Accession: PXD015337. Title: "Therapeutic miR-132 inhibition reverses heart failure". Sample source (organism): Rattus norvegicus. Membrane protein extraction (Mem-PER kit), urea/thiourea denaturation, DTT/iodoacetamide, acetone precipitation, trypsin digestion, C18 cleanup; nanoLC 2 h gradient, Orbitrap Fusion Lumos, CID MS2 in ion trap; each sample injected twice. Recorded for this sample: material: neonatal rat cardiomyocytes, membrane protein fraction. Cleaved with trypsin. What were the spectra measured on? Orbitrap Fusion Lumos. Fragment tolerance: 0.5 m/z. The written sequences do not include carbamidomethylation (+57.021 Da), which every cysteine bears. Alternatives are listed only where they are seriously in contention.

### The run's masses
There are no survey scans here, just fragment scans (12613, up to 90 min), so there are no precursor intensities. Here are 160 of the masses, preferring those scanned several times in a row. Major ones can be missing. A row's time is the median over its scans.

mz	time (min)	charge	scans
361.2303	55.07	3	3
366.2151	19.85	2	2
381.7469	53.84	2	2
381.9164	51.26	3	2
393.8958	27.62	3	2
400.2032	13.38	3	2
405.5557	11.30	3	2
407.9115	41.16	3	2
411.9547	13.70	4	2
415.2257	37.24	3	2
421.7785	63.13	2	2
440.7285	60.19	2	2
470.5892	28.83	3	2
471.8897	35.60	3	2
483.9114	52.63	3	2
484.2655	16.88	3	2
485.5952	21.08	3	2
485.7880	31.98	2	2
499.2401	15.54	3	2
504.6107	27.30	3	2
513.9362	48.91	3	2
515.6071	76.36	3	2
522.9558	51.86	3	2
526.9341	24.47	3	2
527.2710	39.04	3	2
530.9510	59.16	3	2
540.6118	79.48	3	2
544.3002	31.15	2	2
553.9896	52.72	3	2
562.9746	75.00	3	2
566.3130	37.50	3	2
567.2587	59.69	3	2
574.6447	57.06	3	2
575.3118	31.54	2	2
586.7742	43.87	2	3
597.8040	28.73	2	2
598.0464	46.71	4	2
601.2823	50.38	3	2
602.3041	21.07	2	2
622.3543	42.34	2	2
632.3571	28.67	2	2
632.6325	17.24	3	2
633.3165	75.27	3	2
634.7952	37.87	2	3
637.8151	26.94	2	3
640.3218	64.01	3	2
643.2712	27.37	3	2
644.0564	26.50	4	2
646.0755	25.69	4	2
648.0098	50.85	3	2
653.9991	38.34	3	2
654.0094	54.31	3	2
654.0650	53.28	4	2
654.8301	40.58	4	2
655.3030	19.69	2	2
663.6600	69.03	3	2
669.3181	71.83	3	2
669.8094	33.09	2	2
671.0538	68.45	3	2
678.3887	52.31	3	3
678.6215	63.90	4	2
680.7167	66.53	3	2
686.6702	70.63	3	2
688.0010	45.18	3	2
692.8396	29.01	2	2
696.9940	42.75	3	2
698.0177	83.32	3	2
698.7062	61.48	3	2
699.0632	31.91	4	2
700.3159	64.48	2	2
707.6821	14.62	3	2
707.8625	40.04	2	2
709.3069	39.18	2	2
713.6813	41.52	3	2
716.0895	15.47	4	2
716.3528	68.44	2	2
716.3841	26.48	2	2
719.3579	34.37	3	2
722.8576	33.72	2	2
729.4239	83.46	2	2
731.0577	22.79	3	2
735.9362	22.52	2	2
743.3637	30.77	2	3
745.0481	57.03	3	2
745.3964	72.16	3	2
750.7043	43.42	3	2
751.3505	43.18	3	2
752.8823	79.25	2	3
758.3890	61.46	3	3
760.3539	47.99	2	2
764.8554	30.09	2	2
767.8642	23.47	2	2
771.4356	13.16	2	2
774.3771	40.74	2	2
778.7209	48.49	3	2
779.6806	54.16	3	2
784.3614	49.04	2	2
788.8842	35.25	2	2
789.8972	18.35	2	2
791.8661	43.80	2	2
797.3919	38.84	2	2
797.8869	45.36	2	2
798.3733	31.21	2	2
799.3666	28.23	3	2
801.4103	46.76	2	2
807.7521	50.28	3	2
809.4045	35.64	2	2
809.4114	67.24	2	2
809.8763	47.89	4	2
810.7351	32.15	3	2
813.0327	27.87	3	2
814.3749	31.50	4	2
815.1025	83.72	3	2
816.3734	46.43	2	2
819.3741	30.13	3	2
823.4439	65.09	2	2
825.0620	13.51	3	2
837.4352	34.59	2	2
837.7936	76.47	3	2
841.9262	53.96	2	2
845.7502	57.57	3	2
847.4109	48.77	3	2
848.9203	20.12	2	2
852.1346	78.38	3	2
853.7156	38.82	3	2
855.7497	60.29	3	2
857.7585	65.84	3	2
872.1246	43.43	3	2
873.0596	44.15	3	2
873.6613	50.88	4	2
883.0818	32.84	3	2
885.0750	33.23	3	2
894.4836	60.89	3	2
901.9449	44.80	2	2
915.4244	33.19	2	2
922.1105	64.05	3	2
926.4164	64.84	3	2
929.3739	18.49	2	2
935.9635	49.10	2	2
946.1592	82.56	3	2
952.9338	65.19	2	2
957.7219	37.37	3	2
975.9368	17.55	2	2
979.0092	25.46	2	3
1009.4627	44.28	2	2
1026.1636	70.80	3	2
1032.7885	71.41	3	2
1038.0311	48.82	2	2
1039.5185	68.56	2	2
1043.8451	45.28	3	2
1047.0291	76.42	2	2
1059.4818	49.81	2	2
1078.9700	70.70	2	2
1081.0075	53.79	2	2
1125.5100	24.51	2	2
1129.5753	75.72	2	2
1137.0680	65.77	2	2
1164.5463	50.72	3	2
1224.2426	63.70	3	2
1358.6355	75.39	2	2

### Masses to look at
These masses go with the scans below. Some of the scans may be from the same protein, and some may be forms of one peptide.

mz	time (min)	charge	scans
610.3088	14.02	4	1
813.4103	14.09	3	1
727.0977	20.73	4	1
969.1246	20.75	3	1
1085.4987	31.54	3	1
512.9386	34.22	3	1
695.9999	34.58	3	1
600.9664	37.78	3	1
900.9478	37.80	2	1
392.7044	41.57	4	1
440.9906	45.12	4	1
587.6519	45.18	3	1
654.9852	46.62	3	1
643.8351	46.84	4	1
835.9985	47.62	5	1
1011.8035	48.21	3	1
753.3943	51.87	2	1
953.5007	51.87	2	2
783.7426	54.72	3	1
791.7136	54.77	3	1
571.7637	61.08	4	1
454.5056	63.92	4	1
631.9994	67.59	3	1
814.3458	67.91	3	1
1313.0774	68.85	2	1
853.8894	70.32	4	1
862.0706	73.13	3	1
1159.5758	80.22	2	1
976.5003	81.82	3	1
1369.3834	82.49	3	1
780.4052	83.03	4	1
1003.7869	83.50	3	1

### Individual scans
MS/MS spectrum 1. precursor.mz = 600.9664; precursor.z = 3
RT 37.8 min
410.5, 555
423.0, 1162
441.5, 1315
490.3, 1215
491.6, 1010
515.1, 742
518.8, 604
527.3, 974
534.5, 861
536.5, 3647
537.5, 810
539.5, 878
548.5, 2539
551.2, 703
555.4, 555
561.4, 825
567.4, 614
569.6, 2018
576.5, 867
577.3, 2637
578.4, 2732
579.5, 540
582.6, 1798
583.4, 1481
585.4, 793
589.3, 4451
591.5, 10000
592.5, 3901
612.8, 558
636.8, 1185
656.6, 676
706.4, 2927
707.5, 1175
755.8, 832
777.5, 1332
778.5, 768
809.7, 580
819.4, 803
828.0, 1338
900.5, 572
Labelled peaks: y4 490.3 | y5 577.3 | y6 706.4 | y7 819.4 | y7++ 410.5 | b9++ 491.6 | b10++ 548.5 | b11++ 612.8 | b12++ 656.6 | b10-H2O++ 539.5 | b15++ or y15-H2O++ 828.0 | y6 isotope 707.5
Best hit: KTSQFTSSDLESTLEK 90%
Source protein: Leucine-rich PPR motif-containing protein, mitochondrial (Lrpprc, Q5SGE0)

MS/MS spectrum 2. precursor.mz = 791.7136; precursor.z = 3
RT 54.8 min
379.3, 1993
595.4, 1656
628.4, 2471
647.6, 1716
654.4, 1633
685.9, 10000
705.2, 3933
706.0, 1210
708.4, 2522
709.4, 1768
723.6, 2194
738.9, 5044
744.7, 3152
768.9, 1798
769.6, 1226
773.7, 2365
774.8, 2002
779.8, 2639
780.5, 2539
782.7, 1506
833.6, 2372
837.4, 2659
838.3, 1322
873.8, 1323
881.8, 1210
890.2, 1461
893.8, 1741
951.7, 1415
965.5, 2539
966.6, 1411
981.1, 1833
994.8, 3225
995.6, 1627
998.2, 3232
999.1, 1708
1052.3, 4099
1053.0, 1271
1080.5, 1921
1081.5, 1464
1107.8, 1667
Labelled peaks: y3 379.3 | y5 595.4 | y6 708.4 | y7 837.4 | y8 965.5 | y9 1080.5 | y12++ 723.6 | y15++ 893.8 | y17++ 994.8 | y18++ 1052.3 | y19+++ 744.7 | b12++ 647.6 | b13++ 705.2 | b14++ 768.9 | b15++ 833.6 | b16++ 890.2 | b18++ 998.2 | y7 isotope 838.3 | y8 isotope 966.6 | y9 isotope 1081.5
Best hit: AAQDSDLVKHEVDQELTDGFR 99%
Source protein: Torsin-1A-interacting protein 1 (Tor1aip1, Q5PQX1)

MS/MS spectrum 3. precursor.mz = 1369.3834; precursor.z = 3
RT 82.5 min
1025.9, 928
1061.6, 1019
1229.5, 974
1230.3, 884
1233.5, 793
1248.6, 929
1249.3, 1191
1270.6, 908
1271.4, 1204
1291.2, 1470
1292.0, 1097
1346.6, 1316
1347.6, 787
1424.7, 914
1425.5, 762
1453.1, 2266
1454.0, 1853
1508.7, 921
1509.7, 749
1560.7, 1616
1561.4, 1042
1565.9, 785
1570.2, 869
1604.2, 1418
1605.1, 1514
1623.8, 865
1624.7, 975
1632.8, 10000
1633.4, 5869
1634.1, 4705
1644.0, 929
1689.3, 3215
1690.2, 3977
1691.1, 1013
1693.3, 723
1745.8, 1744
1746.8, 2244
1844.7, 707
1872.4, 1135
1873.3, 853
Labelled peaks: y20++ 1061.6 | y23++ 1233.5 | y25++ 1346.6 | y27++ 1424.7 | y28++ 1453.1 | y31++ 1604.2 | y32++ 1632.8 | y33++ 1689.3 | y34++ 1745.8 | y37++ 1872.4 | b17-H2O or y32-H2O++ 1623.8
Best hit: SFQGPVLIGSSQGGVNIEDVAAEN[+0.9840]PEAIVKEPVDIIEGVK 55%; alternatively SFQGPVLIGSSQGGVN[+0.9840]IEDVAAENPEAIVKEPVDIIEGVK 10%
Too few site-determining ions to place the modification firmly.
Source protein: Succinate--CoA ligase [ADP-forming] subunit beta, mitochondrial (Sucla2, F1LM47), if the peptide is right

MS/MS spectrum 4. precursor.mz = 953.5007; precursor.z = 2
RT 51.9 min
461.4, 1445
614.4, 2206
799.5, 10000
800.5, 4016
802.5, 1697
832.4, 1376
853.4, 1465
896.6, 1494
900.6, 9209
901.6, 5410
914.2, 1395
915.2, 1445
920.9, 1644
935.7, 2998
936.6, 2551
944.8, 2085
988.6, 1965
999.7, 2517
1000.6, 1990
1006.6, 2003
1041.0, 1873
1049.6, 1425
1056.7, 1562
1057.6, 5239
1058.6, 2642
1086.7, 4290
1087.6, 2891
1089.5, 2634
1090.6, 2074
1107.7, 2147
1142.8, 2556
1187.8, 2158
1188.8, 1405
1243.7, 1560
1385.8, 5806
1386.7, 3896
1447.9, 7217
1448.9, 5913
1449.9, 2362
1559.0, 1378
Labelled peaks: y4 461.4 | y7 799.5 | y8 900.6 | y9 999.7 | y10 1086.7 | y11 1187.8 | y13 1447.9 | b10 1006.6 | b11 1107.7 | b15 1559.0 | b8-H2O 802.5 | b10-H2O 988.6 | b11-H2O 1089.5 | p-H2O++ 944.8 | y7 isotope 800.5 | y8 isotope 901.6 | y9 isotope 1000.6 | y10 isotope 1087.6 | y11 isotope 1188.8 | y13 isotope 1448.9
Best hit: LSGSNPYTSVTPQIINSK 99%
Source protein: Alpha-actinin-4 (Actn4, Q9QXQ0)

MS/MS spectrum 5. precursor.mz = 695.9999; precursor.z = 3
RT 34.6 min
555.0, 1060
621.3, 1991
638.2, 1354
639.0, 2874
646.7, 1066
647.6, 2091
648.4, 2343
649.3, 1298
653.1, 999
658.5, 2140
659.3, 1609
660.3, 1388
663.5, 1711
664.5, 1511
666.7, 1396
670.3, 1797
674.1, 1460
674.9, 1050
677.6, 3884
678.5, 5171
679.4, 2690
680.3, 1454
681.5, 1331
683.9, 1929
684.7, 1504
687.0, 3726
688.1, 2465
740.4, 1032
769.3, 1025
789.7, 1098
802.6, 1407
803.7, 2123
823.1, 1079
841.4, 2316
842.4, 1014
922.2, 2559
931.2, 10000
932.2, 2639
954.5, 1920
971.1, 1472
Labelled peaks: y6 740.4 | y7 841.4 | y8 954.5 | b13++ 674.1 | y7 isotope 842.4
Best hit: GDSSSKKDVVELTDDTFDK 60%
Source protein: Protein disulfide-isomerase A6 (Pdia6, Q63081), if the peptide is right

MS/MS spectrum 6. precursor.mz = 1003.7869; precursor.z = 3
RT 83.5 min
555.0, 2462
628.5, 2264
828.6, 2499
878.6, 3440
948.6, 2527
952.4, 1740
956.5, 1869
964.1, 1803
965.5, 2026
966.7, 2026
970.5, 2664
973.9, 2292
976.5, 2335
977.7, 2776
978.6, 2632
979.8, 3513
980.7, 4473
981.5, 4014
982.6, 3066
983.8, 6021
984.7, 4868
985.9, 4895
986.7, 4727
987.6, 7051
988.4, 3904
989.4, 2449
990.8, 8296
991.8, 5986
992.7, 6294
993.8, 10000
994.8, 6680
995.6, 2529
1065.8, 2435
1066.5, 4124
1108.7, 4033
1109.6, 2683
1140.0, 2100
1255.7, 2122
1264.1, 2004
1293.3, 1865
Labelled peaks: y10 1108.7 | y10++ 555.0 | y11 1255.7 | y11++ 628.5 | b14++ 828.6 | y10 isotope 1109.6
Best hit: EMGVDPDQETYINYVFPCFGSVQSAR 60%
Source protein: Leucine-rich PPR motif-containing protein, mitochondrial (Lrpprc, Q5SGE0), if the peptide is right

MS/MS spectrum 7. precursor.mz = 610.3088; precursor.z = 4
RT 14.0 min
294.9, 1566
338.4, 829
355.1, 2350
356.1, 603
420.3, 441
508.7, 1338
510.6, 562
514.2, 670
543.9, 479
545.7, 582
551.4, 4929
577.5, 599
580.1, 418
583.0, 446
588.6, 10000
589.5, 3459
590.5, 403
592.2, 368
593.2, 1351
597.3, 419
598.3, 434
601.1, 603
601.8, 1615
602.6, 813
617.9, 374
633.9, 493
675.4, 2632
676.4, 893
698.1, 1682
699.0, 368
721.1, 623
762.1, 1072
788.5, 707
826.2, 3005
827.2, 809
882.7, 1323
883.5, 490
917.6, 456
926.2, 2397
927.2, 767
Labelled peaks: y4 420.3 | y6 588.6 | y7 675.4 | y7++ 338.4 | y8 788.5 | b11++ 633.9 | b12++ 698.1 | b13++ 762.1 | b13+++ 508.7 | b14++ 826.2 | b14+++ 551.4 | b15++ 882.7 | b16++ 926.2 | y6 isotope 589.5 | y7 isotope 676.4
Best hit: STRLEQHSQQAQQQLSPATSGR 90%
Source protein: Torsin-1A-interacting protein 1 (Tor1aip1, Q5PQX1)

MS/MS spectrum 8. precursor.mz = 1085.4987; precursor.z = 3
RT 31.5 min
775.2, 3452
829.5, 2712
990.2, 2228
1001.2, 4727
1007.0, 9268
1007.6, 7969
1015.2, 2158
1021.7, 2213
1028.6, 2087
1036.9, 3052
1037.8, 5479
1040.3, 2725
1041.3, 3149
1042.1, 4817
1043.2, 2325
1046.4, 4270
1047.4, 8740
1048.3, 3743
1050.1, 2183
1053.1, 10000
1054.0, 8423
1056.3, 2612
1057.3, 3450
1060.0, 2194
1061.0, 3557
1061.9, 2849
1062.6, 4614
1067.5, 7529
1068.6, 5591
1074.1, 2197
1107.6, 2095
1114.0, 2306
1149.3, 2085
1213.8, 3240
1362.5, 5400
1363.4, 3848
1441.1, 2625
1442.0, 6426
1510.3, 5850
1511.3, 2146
Labelled peaks: y9 1107.6 | y19++ 1114.0 | y20++ 1149.3 | y24++ 1362.5 | y26++ 1441.1 | y27+++ 1007.0 | y7 or b8 829.5 | y21++ or b22++ 1213.8
Best hit: VHHGTPLSEAPHDDAHGNFQYDHEAFLGR 90%
Source protein: Reticulocalbin-3 (Rcn3, I6L9G5)

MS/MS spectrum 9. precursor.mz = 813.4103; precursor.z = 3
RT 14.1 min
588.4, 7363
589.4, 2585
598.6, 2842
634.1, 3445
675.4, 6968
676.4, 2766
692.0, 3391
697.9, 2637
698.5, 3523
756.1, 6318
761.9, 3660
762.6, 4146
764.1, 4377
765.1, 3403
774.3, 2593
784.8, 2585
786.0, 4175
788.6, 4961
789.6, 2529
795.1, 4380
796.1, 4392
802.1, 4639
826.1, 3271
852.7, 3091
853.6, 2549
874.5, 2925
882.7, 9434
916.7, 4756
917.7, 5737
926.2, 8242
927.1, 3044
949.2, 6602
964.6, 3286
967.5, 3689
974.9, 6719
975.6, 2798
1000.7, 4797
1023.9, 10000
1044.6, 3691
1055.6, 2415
Same neutral mass as scan 7, at another charge and at about the same time. Shared peaks include scan 7's b12++, b13++, b14++, b15++, b16++, y6, y7 and y8.
Labelled peaks: y6 588.4 | y7 675.4 | y8 788.6 | y9 916.7 | y10 1044.6 | b10++ 598.6 | b11++ 634.1 | b12++ 697.9 | b13++ 761.9 | b14++ 826.1 | b15++ 882.7 | b16++ 926.2 | b17++ 974.9 | y6 isotope 589.4 | y7 isotope 676.4 | y8 isotope 789.6
Best hit: STRLEQHSQQAQQQLSPATSGR 90%
Source protein: Torsin-1A-interacting protein 1 (Tor1aip1, Q5PQX1)

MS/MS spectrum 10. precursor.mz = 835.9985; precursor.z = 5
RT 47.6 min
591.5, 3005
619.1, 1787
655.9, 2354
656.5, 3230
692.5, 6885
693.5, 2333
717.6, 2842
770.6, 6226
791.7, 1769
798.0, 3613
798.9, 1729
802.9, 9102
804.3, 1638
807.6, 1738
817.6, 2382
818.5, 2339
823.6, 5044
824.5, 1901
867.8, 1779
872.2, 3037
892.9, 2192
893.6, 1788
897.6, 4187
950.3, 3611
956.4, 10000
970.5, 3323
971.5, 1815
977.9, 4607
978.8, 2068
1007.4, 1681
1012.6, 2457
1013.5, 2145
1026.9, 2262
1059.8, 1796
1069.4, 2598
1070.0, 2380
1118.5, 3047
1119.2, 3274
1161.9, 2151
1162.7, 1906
Labelled peaks: y5 591.5 | y6 692.5 | y7 823.6 | y8 970.5 | y20++ 1161.9 | b28+++ 1026.9 | b30+++ 1118.5 | y6 isotope 693.5 | y7 isotope 824.5 | y8 isotope 971.5
Best hit: KPSELN[+0.9840]GEASKSQEMVHLVNKEPTETPDQFMTADETR as its M+1 isotope 55%; alternatively KPSELNGEASKSQEMVHLVN[+0.9840]KEPTETPDQFMTADETR as its M+1 isotope 25%
Source protein: CD44 antigen (Cd44, P26051), if the peptide is right

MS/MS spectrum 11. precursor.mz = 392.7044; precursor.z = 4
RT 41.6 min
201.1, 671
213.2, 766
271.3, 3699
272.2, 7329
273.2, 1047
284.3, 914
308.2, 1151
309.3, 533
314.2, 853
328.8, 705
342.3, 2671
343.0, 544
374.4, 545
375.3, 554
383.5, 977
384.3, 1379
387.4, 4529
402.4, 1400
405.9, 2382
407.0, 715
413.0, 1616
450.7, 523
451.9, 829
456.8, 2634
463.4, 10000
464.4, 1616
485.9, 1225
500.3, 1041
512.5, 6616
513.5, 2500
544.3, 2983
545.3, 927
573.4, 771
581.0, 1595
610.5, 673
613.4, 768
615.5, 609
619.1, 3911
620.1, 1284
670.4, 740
Labelled peaks: y4 544.3 | y5++ 308.2 | y9++ 485.9 | b4 271.3 | b14++ or y10-H2O++ 512.5 | y4 isotope 545.3
Best hit: AAAGGGAAAAAGRAYSFK 80%
Source protein: Ras-related protein Rab-21 (Rab21, Q6AXT5), if the peptide is right

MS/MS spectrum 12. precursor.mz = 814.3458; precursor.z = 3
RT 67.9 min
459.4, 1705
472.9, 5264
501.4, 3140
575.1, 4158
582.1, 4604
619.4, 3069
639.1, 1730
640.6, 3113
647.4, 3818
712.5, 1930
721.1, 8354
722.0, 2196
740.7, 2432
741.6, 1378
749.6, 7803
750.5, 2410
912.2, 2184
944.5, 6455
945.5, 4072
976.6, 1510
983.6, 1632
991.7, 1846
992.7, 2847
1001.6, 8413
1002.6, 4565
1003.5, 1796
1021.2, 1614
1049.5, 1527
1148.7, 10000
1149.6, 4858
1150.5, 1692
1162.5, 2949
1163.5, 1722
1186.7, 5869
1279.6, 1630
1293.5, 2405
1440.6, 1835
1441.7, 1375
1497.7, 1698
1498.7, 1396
Labelled peaks: y5 459.4 | y6 619.4 | y9 944.5 | y9++ 472.9 | y10 1001.6 | y10++ 501.4 | y11++ 575.1 | y12 1279.6 | y12++ 640.6 | b9 1049.5 | b10 1162.5 | b10++ 582.1 | b11 1293.5 | b11++ 647.4 | b12 1440.6 | b12++ 721.1 | b13 1497.7 | b13++ 749.6 | b16++ 912.2 | y10-H2O or b17-NH3++ 983.6 | y9 isotope 945.5 | y10 isotope 1002.6 | b12 isotope 1441.7 | b13 isotope 1498.7
Best hit: DMHGDSEYNIMFGPDICGPGTK 90%
Source protein: Calreticulin (Calr, P18418)

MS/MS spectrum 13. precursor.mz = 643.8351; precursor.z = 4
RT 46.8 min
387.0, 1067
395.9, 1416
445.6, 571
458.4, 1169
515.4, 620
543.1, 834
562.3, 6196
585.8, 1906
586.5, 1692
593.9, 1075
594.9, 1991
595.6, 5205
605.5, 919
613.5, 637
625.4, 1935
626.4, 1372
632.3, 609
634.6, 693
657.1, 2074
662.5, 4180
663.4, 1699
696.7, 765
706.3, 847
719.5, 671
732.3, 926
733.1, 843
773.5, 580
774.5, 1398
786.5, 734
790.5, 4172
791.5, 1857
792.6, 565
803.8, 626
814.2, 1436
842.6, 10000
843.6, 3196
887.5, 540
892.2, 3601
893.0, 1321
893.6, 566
Labelled peaks: y4 458.4 | y5 605.5 | y6 662.5 | y7 790.5 | y7++ 395.9 | b9 893.6 | b16++ 814.2 | b16+++ 543.1 | b17++ 842.6 | b17+++ 562.3 | b18++ 892.2 | y7-NH3 773.5 | y6 isotope 663.4 | y7 isotope 791.5
Best hit: VGAVN[+0.9840]ADKHQSLGGQYGVQGFPTIK 80%
Source protein: Protein disulfide-isomerase A6 (Pdia6, Q63081), if the peptide is right

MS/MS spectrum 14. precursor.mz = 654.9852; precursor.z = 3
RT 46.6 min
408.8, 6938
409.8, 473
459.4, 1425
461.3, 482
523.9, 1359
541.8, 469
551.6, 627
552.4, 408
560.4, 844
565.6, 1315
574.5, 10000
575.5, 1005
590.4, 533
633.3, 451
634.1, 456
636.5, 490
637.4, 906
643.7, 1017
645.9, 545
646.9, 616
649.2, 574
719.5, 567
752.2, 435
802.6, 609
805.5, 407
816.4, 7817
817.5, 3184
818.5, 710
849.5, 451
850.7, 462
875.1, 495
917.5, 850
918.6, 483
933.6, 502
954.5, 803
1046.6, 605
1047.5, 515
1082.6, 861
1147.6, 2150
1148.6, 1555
Labelled peaks: y4 461.3 | y5 590.4 | y6 719.5 | y7 816.4 | y7++ 408.8 | y8 917.5 | y8++ 459.4 | y11++ 637.4 | y15++ 875.1 | b7 805.5 | b8 933.6 | b9 1046.6 | b9++ 523.9 | b10 1147.6 | b10++ 574.5 | b13++ 752.2 | b10-H2O++ 565.6 | y7 isotope 817.5 | y8 isotope 918.6 | b10 isotope 1148.6
Best hit: DVAKEFDQLTPEESQAR 99%
Source protein: Reticulocalbin-3 (Rcn3, I6L9G5)

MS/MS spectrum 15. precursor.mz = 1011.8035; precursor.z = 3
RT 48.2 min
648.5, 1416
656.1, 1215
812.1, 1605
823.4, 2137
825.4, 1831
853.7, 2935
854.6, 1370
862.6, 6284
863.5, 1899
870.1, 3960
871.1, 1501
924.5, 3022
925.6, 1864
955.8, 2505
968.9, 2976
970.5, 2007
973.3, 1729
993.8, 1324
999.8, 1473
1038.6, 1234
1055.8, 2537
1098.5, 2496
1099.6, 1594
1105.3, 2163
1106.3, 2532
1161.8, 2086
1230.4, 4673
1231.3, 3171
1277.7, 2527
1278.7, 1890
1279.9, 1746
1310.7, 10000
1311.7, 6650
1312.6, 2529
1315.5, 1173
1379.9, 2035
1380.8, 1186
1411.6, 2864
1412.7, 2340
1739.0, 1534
Labelled peaks: y7 823.4 | y8 970.5 | y9 1098.5 | y11 1310.7 | y12 1411.6 | y15++ 870.1 | y18++ 1055.8 | y19++ 1105.3 | y20++ 1161.8 | y21++ 1230.4 | b7 825.4 | b8 924.5 | b9 1038.6 | b11++ 648.5 | b14++ 812.1 | b15++ 862.6 | b17++ 968.9 | b19++ 1106.3 | b23++ 1315.5 | b24++ 1379.9 | b11-H2O 1277.7 | y22+++ or b15-H2O++ 853.7 | b8 isotope 925.6 | y9 isotope 1099.6 | b11-H2O isotope 1278.7 | y11 isotope 1311.7 | y12 isotope 1412.7
Best hit: SQEMVHLVNKEPTETPDQFMTADETR 99%
Source protein: CD44 antigen (Cd44, P26051)

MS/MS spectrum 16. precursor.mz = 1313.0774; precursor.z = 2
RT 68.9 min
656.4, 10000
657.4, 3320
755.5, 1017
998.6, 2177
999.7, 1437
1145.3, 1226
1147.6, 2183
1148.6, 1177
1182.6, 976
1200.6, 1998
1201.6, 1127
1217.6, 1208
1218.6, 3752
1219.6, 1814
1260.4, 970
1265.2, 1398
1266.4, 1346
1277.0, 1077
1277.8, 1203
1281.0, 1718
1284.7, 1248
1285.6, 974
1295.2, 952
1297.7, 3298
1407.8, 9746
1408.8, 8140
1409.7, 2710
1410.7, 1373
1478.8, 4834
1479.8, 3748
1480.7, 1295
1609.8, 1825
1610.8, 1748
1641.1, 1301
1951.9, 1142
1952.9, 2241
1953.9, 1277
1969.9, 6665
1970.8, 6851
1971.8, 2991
Labelled peaks: y6 656.4 | y7 755.5 | y12 1407.8 | y13 1478.8 | y14 1609.8 | b11 1218.6 | b17 1969.9 | b9-H2O 998.6 | b11-H2O 1200.6 | b12-H2O 1297.7 | b17-H2O 1951.9 | b17-NH3 1952.9 | b10 or y10 1147.6 | y6 isotope 657.4 | b9-H2O isotope 999.7 | b11-H2O isotope 1201.6 | b11 isotope 1219.6 | y12 isotope 1408.8 | y13 isotope 1479.8 | y14 isotope 1610.8 | b17-NH3 isotope 1953.9 | b17 isotope 1970.8
Best hit: YADIESSSYMAPYDNYVPSAPER 90%
Source protein: Platelet-derived growth factor receptor beta (Pdgfrb, Q05030)

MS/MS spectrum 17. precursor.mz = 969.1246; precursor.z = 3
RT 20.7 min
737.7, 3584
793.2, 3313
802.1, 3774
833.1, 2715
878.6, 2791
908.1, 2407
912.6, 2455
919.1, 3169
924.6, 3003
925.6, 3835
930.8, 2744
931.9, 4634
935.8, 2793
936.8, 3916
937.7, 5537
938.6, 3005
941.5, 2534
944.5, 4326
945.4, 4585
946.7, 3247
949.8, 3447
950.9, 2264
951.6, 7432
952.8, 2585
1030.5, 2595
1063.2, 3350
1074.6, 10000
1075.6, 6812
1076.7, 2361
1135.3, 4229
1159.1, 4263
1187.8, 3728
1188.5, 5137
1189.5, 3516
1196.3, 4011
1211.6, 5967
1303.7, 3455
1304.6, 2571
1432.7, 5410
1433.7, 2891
Labelled peaks: y8 878.6 | y10 1074.6 | y14++ 737.7 | y15++ 802.1 | y19++ 1030.5 | y22++ 1196.3 | b11 1188.5 | b12 1303.7 | b13 1432.7 | y10 isotope 1075.6 | b11 isotope 1189.5 | b12 isotope 1304.6 | b13 isotope 1433.7
Best hit: DAQSLSEDRGEDEPSSQPVTSQTVSKK 90%
Source protein: Torsin-1A-interacting protein 1 (Tor1aip1, Q5PQX1)

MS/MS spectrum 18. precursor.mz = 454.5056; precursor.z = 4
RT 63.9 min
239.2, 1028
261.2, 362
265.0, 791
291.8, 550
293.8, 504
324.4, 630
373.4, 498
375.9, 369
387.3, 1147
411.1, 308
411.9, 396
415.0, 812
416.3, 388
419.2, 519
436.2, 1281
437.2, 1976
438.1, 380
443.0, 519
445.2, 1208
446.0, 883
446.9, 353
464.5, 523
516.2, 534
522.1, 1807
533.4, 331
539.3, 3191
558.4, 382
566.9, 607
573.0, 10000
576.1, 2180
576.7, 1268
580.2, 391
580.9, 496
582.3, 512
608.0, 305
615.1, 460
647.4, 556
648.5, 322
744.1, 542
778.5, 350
Labelled peaks: y3 416.3 | y7++ 415.0 | y8++ 464.5 | y9++ 522.1 | y12++ 744.1 | y13+++ 539.3 | y14+++ 573.0 | b6++ 387.3 | b7++ 445.2
Best hit: VTKEEWDVIEGLIRK 99%
Source protein: 2,4-dienoyl-CoA reductase [(3E)-enoyl-CoA-producing], mitochondrial (Decr1, Q64591)

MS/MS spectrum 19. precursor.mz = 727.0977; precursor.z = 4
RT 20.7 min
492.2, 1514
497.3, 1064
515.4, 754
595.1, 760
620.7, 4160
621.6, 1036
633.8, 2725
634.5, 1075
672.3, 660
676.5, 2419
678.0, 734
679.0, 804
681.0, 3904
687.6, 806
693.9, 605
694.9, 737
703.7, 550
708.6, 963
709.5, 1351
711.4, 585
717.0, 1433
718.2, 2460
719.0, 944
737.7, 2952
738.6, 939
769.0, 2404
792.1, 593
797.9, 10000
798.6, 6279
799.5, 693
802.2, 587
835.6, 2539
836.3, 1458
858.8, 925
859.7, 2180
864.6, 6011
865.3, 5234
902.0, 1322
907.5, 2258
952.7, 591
Labelled peaks: y14++ 737.7 | y14+++ 492.2 | y15++ 802.2 | y16++ 859.7 | y18++ 952.7 | y19+++ 687.6 | y21+++ 769.0 | y22+++ 797.9 | y23+++ 835.6 | y24+++ 864.6 | b5 515.4 | b13++ 717.0 | b5-H2O 497.3 | b17-H2O++ or y25+++ 907.5
Best hit: DAQSLSEDRGEDEPSSQPVTSQTVSKK 90%
Source protein: Torsin-1A-interacting protein 1 (Tor1aip1, Q5PQX1)

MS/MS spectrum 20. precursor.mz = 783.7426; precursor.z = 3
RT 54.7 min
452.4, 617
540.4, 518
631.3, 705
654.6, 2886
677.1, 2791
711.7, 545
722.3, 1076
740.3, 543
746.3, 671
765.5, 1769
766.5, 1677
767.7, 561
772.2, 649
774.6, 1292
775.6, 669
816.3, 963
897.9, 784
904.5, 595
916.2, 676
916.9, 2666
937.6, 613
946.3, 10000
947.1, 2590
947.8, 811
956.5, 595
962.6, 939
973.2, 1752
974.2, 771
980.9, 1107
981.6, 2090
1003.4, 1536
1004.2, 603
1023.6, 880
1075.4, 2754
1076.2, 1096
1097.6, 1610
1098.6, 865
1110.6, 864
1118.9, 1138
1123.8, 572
Labelled peaks: y7 904.5 | y12++ 722.3 | y13++ 765.5 | y14++ 816.3 | y16++ 946.3 | y16+++ 631.3 | y17++ 1003.4 | y19++ 1075.4 | y20++ 1118.9 | y20+++ 746.3
Best hit: LSGSNPYTSVTPQIINSKWEK 99%
Source protein: Alpha-actinin-4 (Actn4, Q9QXQ0)

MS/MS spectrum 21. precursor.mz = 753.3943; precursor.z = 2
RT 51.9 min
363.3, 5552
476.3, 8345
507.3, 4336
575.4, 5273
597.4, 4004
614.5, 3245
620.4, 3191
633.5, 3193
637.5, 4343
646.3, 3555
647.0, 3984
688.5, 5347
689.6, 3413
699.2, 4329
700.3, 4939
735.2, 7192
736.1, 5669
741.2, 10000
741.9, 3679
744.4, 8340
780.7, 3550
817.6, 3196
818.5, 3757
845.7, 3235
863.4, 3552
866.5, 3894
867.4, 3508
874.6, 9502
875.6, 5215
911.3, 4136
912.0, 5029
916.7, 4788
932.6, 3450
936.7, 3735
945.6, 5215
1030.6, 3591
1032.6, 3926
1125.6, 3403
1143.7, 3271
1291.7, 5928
Labelled peaks: y3 363.3 | y4 476.3 | y5 575.4 | y6 688.5 | y7 817.6 | y8 874.6 | y9 945.6 | y10 1032.6 | y13 1291.7 | b9 818.5 | b11 1030.6 | b12 1143.7 | p-H2O++ 744.4 | y8 isotope 875.6
Best hit: TLGDSSAGELVLSTR 99%
Source protein: Platelet-derived growth factor receptor beta (Pdgfrb, Q05030)

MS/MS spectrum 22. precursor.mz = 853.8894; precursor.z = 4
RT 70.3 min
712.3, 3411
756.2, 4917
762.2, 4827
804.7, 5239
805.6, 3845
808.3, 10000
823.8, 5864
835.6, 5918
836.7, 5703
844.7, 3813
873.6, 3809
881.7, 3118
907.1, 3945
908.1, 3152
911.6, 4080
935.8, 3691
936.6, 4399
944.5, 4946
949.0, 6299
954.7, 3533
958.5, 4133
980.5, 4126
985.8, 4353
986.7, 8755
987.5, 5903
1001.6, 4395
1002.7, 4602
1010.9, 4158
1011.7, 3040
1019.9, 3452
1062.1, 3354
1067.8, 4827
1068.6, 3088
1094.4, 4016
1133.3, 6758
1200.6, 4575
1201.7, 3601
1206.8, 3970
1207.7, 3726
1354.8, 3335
Against scan 12, this peptide measures about 971.51 Da heavier. Recurring here: scan 12's y9 and y10. Shifted by that mass, divided by the ion's charge: that scan's b10++ to 1067.8 (b19++ here), b11++ to 1133.3 (b20++ here), b12++ to 1206.8 (b21++ here).
Labelled peaks: y9 944.5 | y10 1001.6 | y15++ 835.6 | b18++ 1010.9 | b19++ 1067.8 | b20++ 1133.3 | b21++ 1206.8
Best hit: LFPGGLDQKDM[+15.9949]HGDSEYNIMFGPDICGPGTK 60%; alternatively LFPGGLDQKDMHGDSEYNIM[+15.9949]FGPDICGPGTK 25%
Too few site-determining ions to place the modification firmly.
Source protein: Calreticulin (Calr, P18418)

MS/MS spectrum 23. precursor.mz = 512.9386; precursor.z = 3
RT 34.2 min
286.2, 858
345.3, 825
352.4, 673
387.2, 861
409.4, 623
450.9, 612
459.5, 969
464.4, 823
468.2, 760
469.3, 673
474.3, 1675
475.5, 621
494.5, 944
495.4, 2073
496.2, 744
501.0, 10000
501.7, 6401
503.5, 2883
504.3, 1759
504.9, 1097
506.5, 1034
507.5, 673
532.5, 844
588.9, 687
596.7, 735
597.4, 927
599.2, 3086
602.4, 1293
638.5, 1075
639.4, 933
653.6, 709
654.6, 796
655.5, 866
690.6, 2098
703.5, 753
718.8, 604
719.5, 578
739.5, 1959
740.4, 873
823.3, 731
Labelled peaks: y3 345.3 | y4 474.3 | y5 602.4 | y6 703.5 | y6++ 352.4 | b9++ 532.5 | b11++ 653.6 | b8-H2O++ 459.5 | y4 isotope 475.5
Best hit: IKLDNYSTQELGR 90%
Source protein: 5'-nucleotidase (Nt5e, P21588)

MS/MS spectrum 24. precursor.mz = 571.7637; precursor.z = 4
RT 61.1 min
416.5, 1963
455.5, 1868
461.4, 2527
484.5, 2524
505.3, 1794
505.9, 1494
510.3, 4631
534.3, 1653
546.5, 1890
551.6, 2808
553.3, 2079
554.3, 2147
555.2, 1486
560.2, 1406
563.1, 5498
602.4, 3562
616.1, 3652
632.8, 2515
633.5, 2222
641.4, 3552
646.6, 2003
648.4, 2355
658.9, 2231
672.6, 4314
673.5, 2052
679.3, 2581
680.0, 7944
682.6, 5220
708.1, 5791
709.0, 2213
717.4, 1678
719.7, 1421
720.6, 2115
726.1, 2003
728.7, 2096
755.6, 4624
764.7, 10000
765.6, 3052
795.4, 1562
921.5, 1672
Labelled peaks: y4 534.3 | y5 648.4 | y7 921.5 | b8++ 505.3 | b11++ 632.8 | b12++ 682.6 | b12+++ 455.5 | b13++ 726.1 | b13+++ 484.5 | b16+++ 646.6 | b4 or y7++ 461.4 | y9++ or b14+++ 546.5
Best hit: HHEGFTNWPSAVSWNWNSK 99%
Source protein: Tissue alpha-L-fucosidase (Fuca1, P17164)

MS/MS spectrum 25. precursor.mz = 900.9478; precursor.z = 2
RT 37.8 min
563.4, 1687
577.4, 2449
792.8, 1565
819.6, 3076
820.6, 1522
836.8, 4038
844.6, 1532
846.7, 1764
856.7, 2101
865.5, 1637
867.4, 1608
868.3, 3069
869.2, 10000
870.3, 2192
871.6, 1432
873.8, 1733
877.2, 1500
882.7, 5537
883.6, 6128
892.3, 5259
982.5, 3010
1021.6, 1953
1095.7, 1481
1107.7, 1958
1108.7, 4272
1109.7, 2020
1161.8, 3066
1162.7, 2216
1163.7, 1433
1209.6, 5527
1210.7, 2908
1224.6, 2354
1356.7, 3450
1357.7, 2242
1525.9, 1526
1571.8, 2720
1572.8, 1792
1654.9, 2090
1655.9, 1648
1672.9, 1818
Labelled peaks: y5 577.4 | y7 819.6 | y9 1021.6 | y10 1108.7 | y11 1209.6 | y12 1356.7 | y14 1571.8 | y15 1672.9 | y15++ 836.8 | b8 867.4 | b9 982.5 | b10 1095.7 | b11 1224.6 | b14 1525.9 | b15 1654.9 | p-H2O++ 892.3 | y7 isotope 820.6 | y10 isotope 1109.7 | y11 isotope 1210.7 | y12 isotope 1357.7 | y14 isotope 1572.8
Best hit: KTSQFTSSDLESTLEK 99%
Source protein: Leucine-rich PPR motif-containing protein, mitochondrial (Lrpprc, Q5SGE0)

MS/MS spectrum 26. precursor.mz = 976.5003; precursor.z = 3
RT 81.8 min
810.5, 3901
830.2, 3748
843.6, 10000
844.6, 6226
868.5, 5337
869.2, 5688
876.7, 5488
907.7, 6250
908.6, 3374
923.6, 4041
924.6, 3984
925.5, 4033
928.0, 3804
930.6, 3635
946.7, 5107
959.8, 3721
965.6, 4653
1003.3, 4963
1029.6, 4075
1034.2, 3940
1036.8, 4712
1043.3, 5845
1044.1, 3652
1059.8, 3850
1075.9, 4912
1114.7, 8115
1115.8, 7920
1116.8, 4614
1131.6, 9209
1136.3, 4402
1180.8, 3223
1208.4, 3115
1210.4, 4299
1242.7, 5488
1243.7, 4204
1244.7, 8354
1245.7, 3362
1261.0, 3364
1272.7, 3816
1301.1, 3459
Labelled peaks: y9 1114.7 | y10 1242.7 | y16++ 946.7 | y17++ 1003.3 | y18++ 1059.8 | b7 810.5 | b8 923.6 | b9 1036.8 | b16++ 907.7 | b19++ 1043.3 | b20++ 1136.3 | b15++ or y6 843.6 | y10 isotope 1243.7
Best hit: KEEPNVLLLDAGDQYQGTIWFTVYK 90%
Source protein: 5'-nucleotidase (Nt5e, P21588)

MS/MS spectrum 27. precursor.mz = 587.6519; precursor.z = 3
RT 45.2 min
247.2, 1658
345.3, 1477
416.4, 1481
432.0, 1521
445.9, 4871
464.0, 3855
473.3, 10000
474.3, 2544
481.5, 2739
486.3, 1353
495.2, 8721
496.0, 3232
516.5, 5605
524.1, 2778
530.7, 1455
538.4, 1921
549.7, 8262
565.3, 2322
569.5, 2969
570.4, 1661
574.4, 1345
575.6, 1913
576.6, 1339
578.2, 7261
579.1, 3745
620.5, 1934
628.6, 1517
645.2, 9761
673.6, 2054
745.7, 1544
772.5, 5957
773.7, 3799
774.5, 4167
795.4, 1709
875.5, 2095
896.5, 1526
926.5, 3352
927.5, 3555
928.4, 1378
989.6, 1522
Labelled peaks: y3 345.3 | y4 416.4 | y5 473.3 | y8 772.5 | y12++ 628.6 | y14++ 745.7 | y15+++ 516.5 | b8++ 445.9 | b9 989.6 | b9++ 495.2 | b10++ 524.1 | b12++ 645.2 | b13++ 673.6 | b9-H2O++ 486.3 | y5 isotope 474.3 | y8 isotope 773.7
Best hit: DVGPHRDLVGELGAAVR 99%
Source protein: Tissue alpha-L-fucosidase (Fuca1, P17164)

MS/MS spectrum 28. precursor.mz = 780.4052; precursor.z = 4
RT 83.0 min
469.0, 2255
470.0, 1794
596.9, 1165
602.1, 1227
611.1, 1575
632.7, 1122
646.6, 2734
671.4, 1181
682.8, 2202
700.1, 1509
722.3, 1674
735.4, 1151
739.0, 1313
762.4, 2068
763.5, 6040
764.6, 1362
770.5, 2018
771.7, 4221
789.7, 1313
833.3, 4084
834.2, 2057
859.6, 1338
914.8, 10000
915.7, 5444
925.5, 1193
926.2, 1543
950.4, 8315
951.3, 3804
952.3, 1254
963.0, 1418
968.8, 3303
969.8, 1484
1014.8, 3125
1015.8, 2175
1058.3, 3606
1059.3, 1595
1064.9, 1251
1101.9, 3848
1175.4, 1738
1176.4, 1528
Labelled peaks: y13++ 739.0 | y14++ 789.7 | y15++ 833.3 | y16++ 914.8 | y17++ 950.4 | y18++ 1014.8 | y19++ 1058.3 | y20++ 1101.9 | y21++ 1175.4 | b6 671.4 | b7 770.5 | b11++ 611.1 | b12++ 646.6 | b14++ 771.7 | b14-H2O++ 762.4
Best hit: AEKQDVVFSSEAYSTLVGLLLSKDDFTR 90%
Source protein: Leucine-rich PPR motif-containing protein, mitochondrial (Lrpprc, Q5SGE0)

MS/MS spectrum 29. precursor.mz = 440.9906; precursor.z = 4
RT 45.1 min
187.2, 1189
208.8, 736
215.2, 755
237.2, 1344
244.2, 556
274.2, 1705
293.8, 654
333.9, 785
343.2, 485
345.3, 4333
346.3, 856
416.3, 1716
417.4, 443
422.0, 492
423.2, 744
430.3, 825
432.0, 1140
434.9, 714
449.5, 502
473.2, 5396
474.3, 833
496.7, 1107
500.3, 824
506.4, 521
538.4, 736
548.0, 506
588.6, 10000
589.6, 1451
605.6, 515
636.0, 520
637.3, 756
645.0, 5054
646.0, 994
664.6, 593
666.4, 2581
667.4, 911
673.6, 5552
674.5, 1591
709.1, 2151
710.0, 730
The same neutral mass as scan 27, at another charge and at about the same time. Shared peaks include that scan's b12++, b13++, y3, y4 and y5.
Labelled peaks: y2 274.2 | y3 345.3 | y4 416.3 | y4++ 208.8 | y5 473.2 | y5++ 237.2 | y6++ 293.8 | b2 215.2 | b5 506.4 | b11++ 588.6 | b12++ 645.0 | b12+++ 430.3 | b13++ 673.6 | b14++ 709.1 | b15+++ 496.7 | b12-H2O++ 636.0 | a2 187.2 | a3 244.2 | y4 isotope 417.4 | y5 isotope 474.3
Best hit: DVGPHRDLVGELGAAVR 90%
Source protein: Tissue alpha-L-fucosidase (Fuca1, P17164)

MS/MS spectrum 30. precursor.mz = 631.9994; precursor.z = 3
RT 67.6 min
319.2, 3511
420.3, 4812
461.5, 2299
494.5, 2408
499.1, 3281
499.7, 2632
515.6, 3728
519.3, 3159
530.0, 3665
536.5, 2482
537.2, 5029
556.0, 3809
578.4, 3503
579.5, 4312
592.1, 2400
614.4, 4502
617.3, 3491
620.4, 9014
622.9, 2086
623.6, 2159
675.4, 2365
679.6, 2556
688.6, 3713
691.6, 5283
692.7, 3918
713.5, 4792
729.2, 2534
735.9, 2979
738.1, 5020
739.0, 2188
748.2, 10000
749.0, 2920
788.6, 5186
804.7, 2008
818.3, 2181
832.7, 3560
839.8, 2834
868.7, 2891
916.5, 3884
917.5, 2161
Labelled peaks: y3 319.2 | y4 420.3 | y5 519.3 | y6 620.4 | b8++ 494.5 | b9++ 530.0 | b12++ 688.6 | b13++ 738.1 | b14++ 788.6 | b12-H2O++ 679.6 | b13-H2O++ 729.2
Best hit: FRDWAVVLADTTVTSGR 90%
Source protein: SPRY domain-containing protein 4 (Spryd4, Q4FZT8)

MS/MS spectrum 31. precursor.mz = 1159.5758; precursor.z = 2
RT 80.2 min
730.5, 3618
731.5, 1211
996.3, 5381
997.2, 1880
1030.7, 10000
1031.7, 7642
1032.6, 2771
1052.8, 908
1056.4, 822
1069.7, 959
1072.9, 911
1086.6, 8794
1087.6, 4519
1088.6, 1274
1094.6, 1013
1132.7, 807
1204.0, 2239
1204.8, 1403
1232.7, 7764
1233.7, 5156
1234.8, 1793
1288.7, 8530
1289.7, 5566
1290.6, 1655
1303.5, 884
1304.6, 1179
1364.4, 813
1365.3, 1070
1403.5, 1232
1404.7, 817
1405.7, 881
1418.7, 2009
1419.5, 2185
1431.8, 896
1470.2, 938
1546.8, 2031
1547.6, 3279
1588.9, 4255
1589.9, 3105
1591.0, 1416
Labelled peaks: y9 1030.7 | y11 1232.7 | y13 1404.7 | y15 1588.9 | y18++ 996.3 | b6 730.5 | b10 1086.6 | b12 1288.7 | b10-NH3 1069.7 | b6 isotope 731.5 | y9 isotope 1031.7 | b10 isotope 1087.6 | y11 isotope 1233.7 | b12 isotope 1289.7 | y13 isotope 1405.7 | y15 isotope 1589.9
Best hit: IVDRMDLAGDSDGWVSLAELR 90%
Source protein: Reticulocalbin-3 (Rcn3, I6L9G5)

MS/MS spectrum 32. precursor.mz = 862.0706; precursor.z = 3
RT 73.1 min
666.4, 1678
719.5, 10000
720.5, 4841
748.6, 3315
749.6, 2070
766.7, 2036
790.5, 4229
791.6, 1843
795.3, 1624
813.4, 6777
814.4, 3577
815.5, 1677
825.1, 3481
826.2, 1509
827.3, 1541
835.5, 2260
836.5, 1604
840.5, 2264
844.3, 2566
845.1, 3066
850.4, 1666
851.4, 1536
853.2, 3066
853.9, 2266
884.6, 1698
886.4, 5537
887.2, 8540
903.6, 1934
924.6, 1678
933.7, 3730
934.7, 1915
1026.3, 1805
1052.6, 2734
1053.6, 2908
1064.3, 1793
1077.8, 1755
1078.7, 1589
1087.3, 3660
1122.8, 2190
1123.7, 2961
Labelled peaks: y6 719.5 | y7 790.5 | y9 1052.6 | y10 1123.7 | y16++ 886.4 | b6 813.4 | b16++ 933.7 | b16-H2O++ 924.6 | y6 isotope 720.5 | y7 isotope 791.6 | b6 isotope 814.4
Best hit: FMKENYPPGFSYADFAPQFTAR 90%
Source protein: Tissue alpha-L-fucosidase (Fuca1, P17164)

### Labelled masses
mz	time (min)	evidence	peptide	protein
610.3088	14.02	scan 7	STRLEQHSQQAQQQLSPATSGR	Tor1aip1
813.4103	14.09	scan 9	STRLEQHSQQAQQQLSPATSGR	Tor1aip1
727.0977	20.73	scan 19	DAQSLSEDRGEDEPSSQPVTSQTVSKK	Tor1aip1
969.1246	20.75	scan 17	DAQSLSEDRGEDEPSSQPVTSQTVSKK	Tor1aip1
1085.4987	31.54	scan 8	VHHGTPLSEAPHDDAHGNFQYDHEAFLGR	Rcn3
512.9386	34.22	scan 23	IKLDNYSTQELGR	Nt5e
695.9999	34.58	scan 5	GDSSSKKDVVELTDDTFDK (uncertain)	Pdia6, if the peptide is right
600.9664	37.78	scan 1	KTSQFTSSDLESTLEK	Lrpprc
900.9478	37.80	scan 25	KTSQFTSSDLESTLEK	Lrpprc
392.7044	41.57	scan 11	AAAGGGAAAAAGRAYSFK (uncertain)	Rab21, if the peptide is right
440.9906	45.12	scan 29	DVGPHRDLVGELGAAVR	Fuca1
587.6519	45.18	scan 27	DVGPHRDLVGELGAAVR	Fuca1
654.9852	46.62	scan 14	DVAKEFDQLTPEESQAR	Rcn3
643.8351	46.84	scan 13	VGAVN[+0.9840]ADKHQSLGGQYGVQGFPTIK (uncertain)	Pdia6, if the peptide is right
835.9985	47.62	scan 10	KPSELN[+0.9840]GEASKSQEMVHLVNKEPTETPDQFMTADETR as its M+1 isotope (uncertain)	Cd44, if the peptide is right
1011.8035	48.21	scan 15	SQEMVHLVNKEPTETPDQFMTADETR	Cd44
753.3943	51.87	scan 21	TLGDSSAGELVLSTR	Pdgfrb
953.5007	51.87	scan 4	LSGSNPYTSVTPQIINSK	Actn4
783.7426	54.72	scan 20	LSGSNPYTSVTPQIINSKWEK	Actn4
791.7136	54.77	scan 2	AAQDSDLVKHEVDQELTDGFR	Tor1aip1
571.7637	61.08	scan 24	HHEGFTNWPSAVSWNWNSK	Fuca1
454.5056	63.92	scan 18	VTKEEWDVIEGLIRK	Decr1
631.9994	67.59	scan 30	FRDWAVVLADTTVTSGR	Spryd4
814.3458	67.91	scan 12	DMHGDSEYNIMFGPDICGPGTK	Calr
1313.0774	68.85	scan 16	YADIESSSYMAPYDNYVPSAPER	Pdgfrb
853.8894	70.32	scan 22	LFPGGLDQKDM[+15.9949]HGDSEYNIMFGPDICGPGTK (site uncertain)	Calr
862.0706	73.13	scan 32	FMKENYPPGFSYADFAPQFTAR	Fuca1
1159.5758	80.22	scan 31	IVDRMDLAGDSDGWVSLAELR	Rcn3
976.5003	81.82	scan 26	KEEPNVLLLDAGDQYQGTIWFTVYK	Nt5e
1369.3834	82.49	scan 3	SFQGPVLIGSSQGGVNIEDVAAEN[+0.9840]PEAIVKEPVDIIEGVK (uncertain)	Sucla2, if the peptide is right
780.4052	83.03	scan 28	AEKQDVVFSSEAYSTLVGLLLSKDDFTR	Lrpprc
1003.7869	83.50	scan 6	EMGVDPDQETYINYVFPCFGSVQSAR (uncertain)	Lrpprc, if the peptide is right

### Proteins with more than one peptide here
- Scans 1, 25 and 28: 2 peptides of Leucine-rich PPR motif-containing protein, mitochondrial (Lrpprc, Q5SGE0). These scans cover residues 654-669 and 1057-1084 of its 1392 residues. Scan 6 may belong here too.
- Scans 2, 7, 9, 17 and 19: 3 peptides of Torsin-1A-interacting protein 1 (Tor1aip1, Q5PQX1). These scans cover residues 127-148, 152-178 and 450-470 of its 583 residues.
- Scans 4 and 20: 2 peptides of Alpha-actinin-4 (Actn4, Q9QXQ0). These scans cover residues 605-625 of its 911 residues.
- Scans 8, 14 and 31: 3 peptides of Reticulocalbin-3 (Rcn3, I6L9G5). These scans cover residues 34-79 and 83-103 of its 328 residues.
- Scans 12 and 22: 2 peptides of Calreticulin (Calr, P18418). These scans cover residues 112-142 of its 416 residues.
- Scans 16 and 21: 2 peptides of Platelet-derived growth factor receptor beta (Pdgfrb, Q05030). These scans cover residues 355-369 and 762-784 of its 1097 residues.
- Scans 23 and 26: 2 peptides of 5'-nucleotidase (Nt5e, P21588). These scans cover residues 75-99 and 331-343 of its 576 residues.
- Scans 24, 27, 29 and 32: 3 peptides of Tissue alpha-L-fucosidase (Fuca1, P17164). These scans cover residues 88-109 and 134-169 of its 462 residues.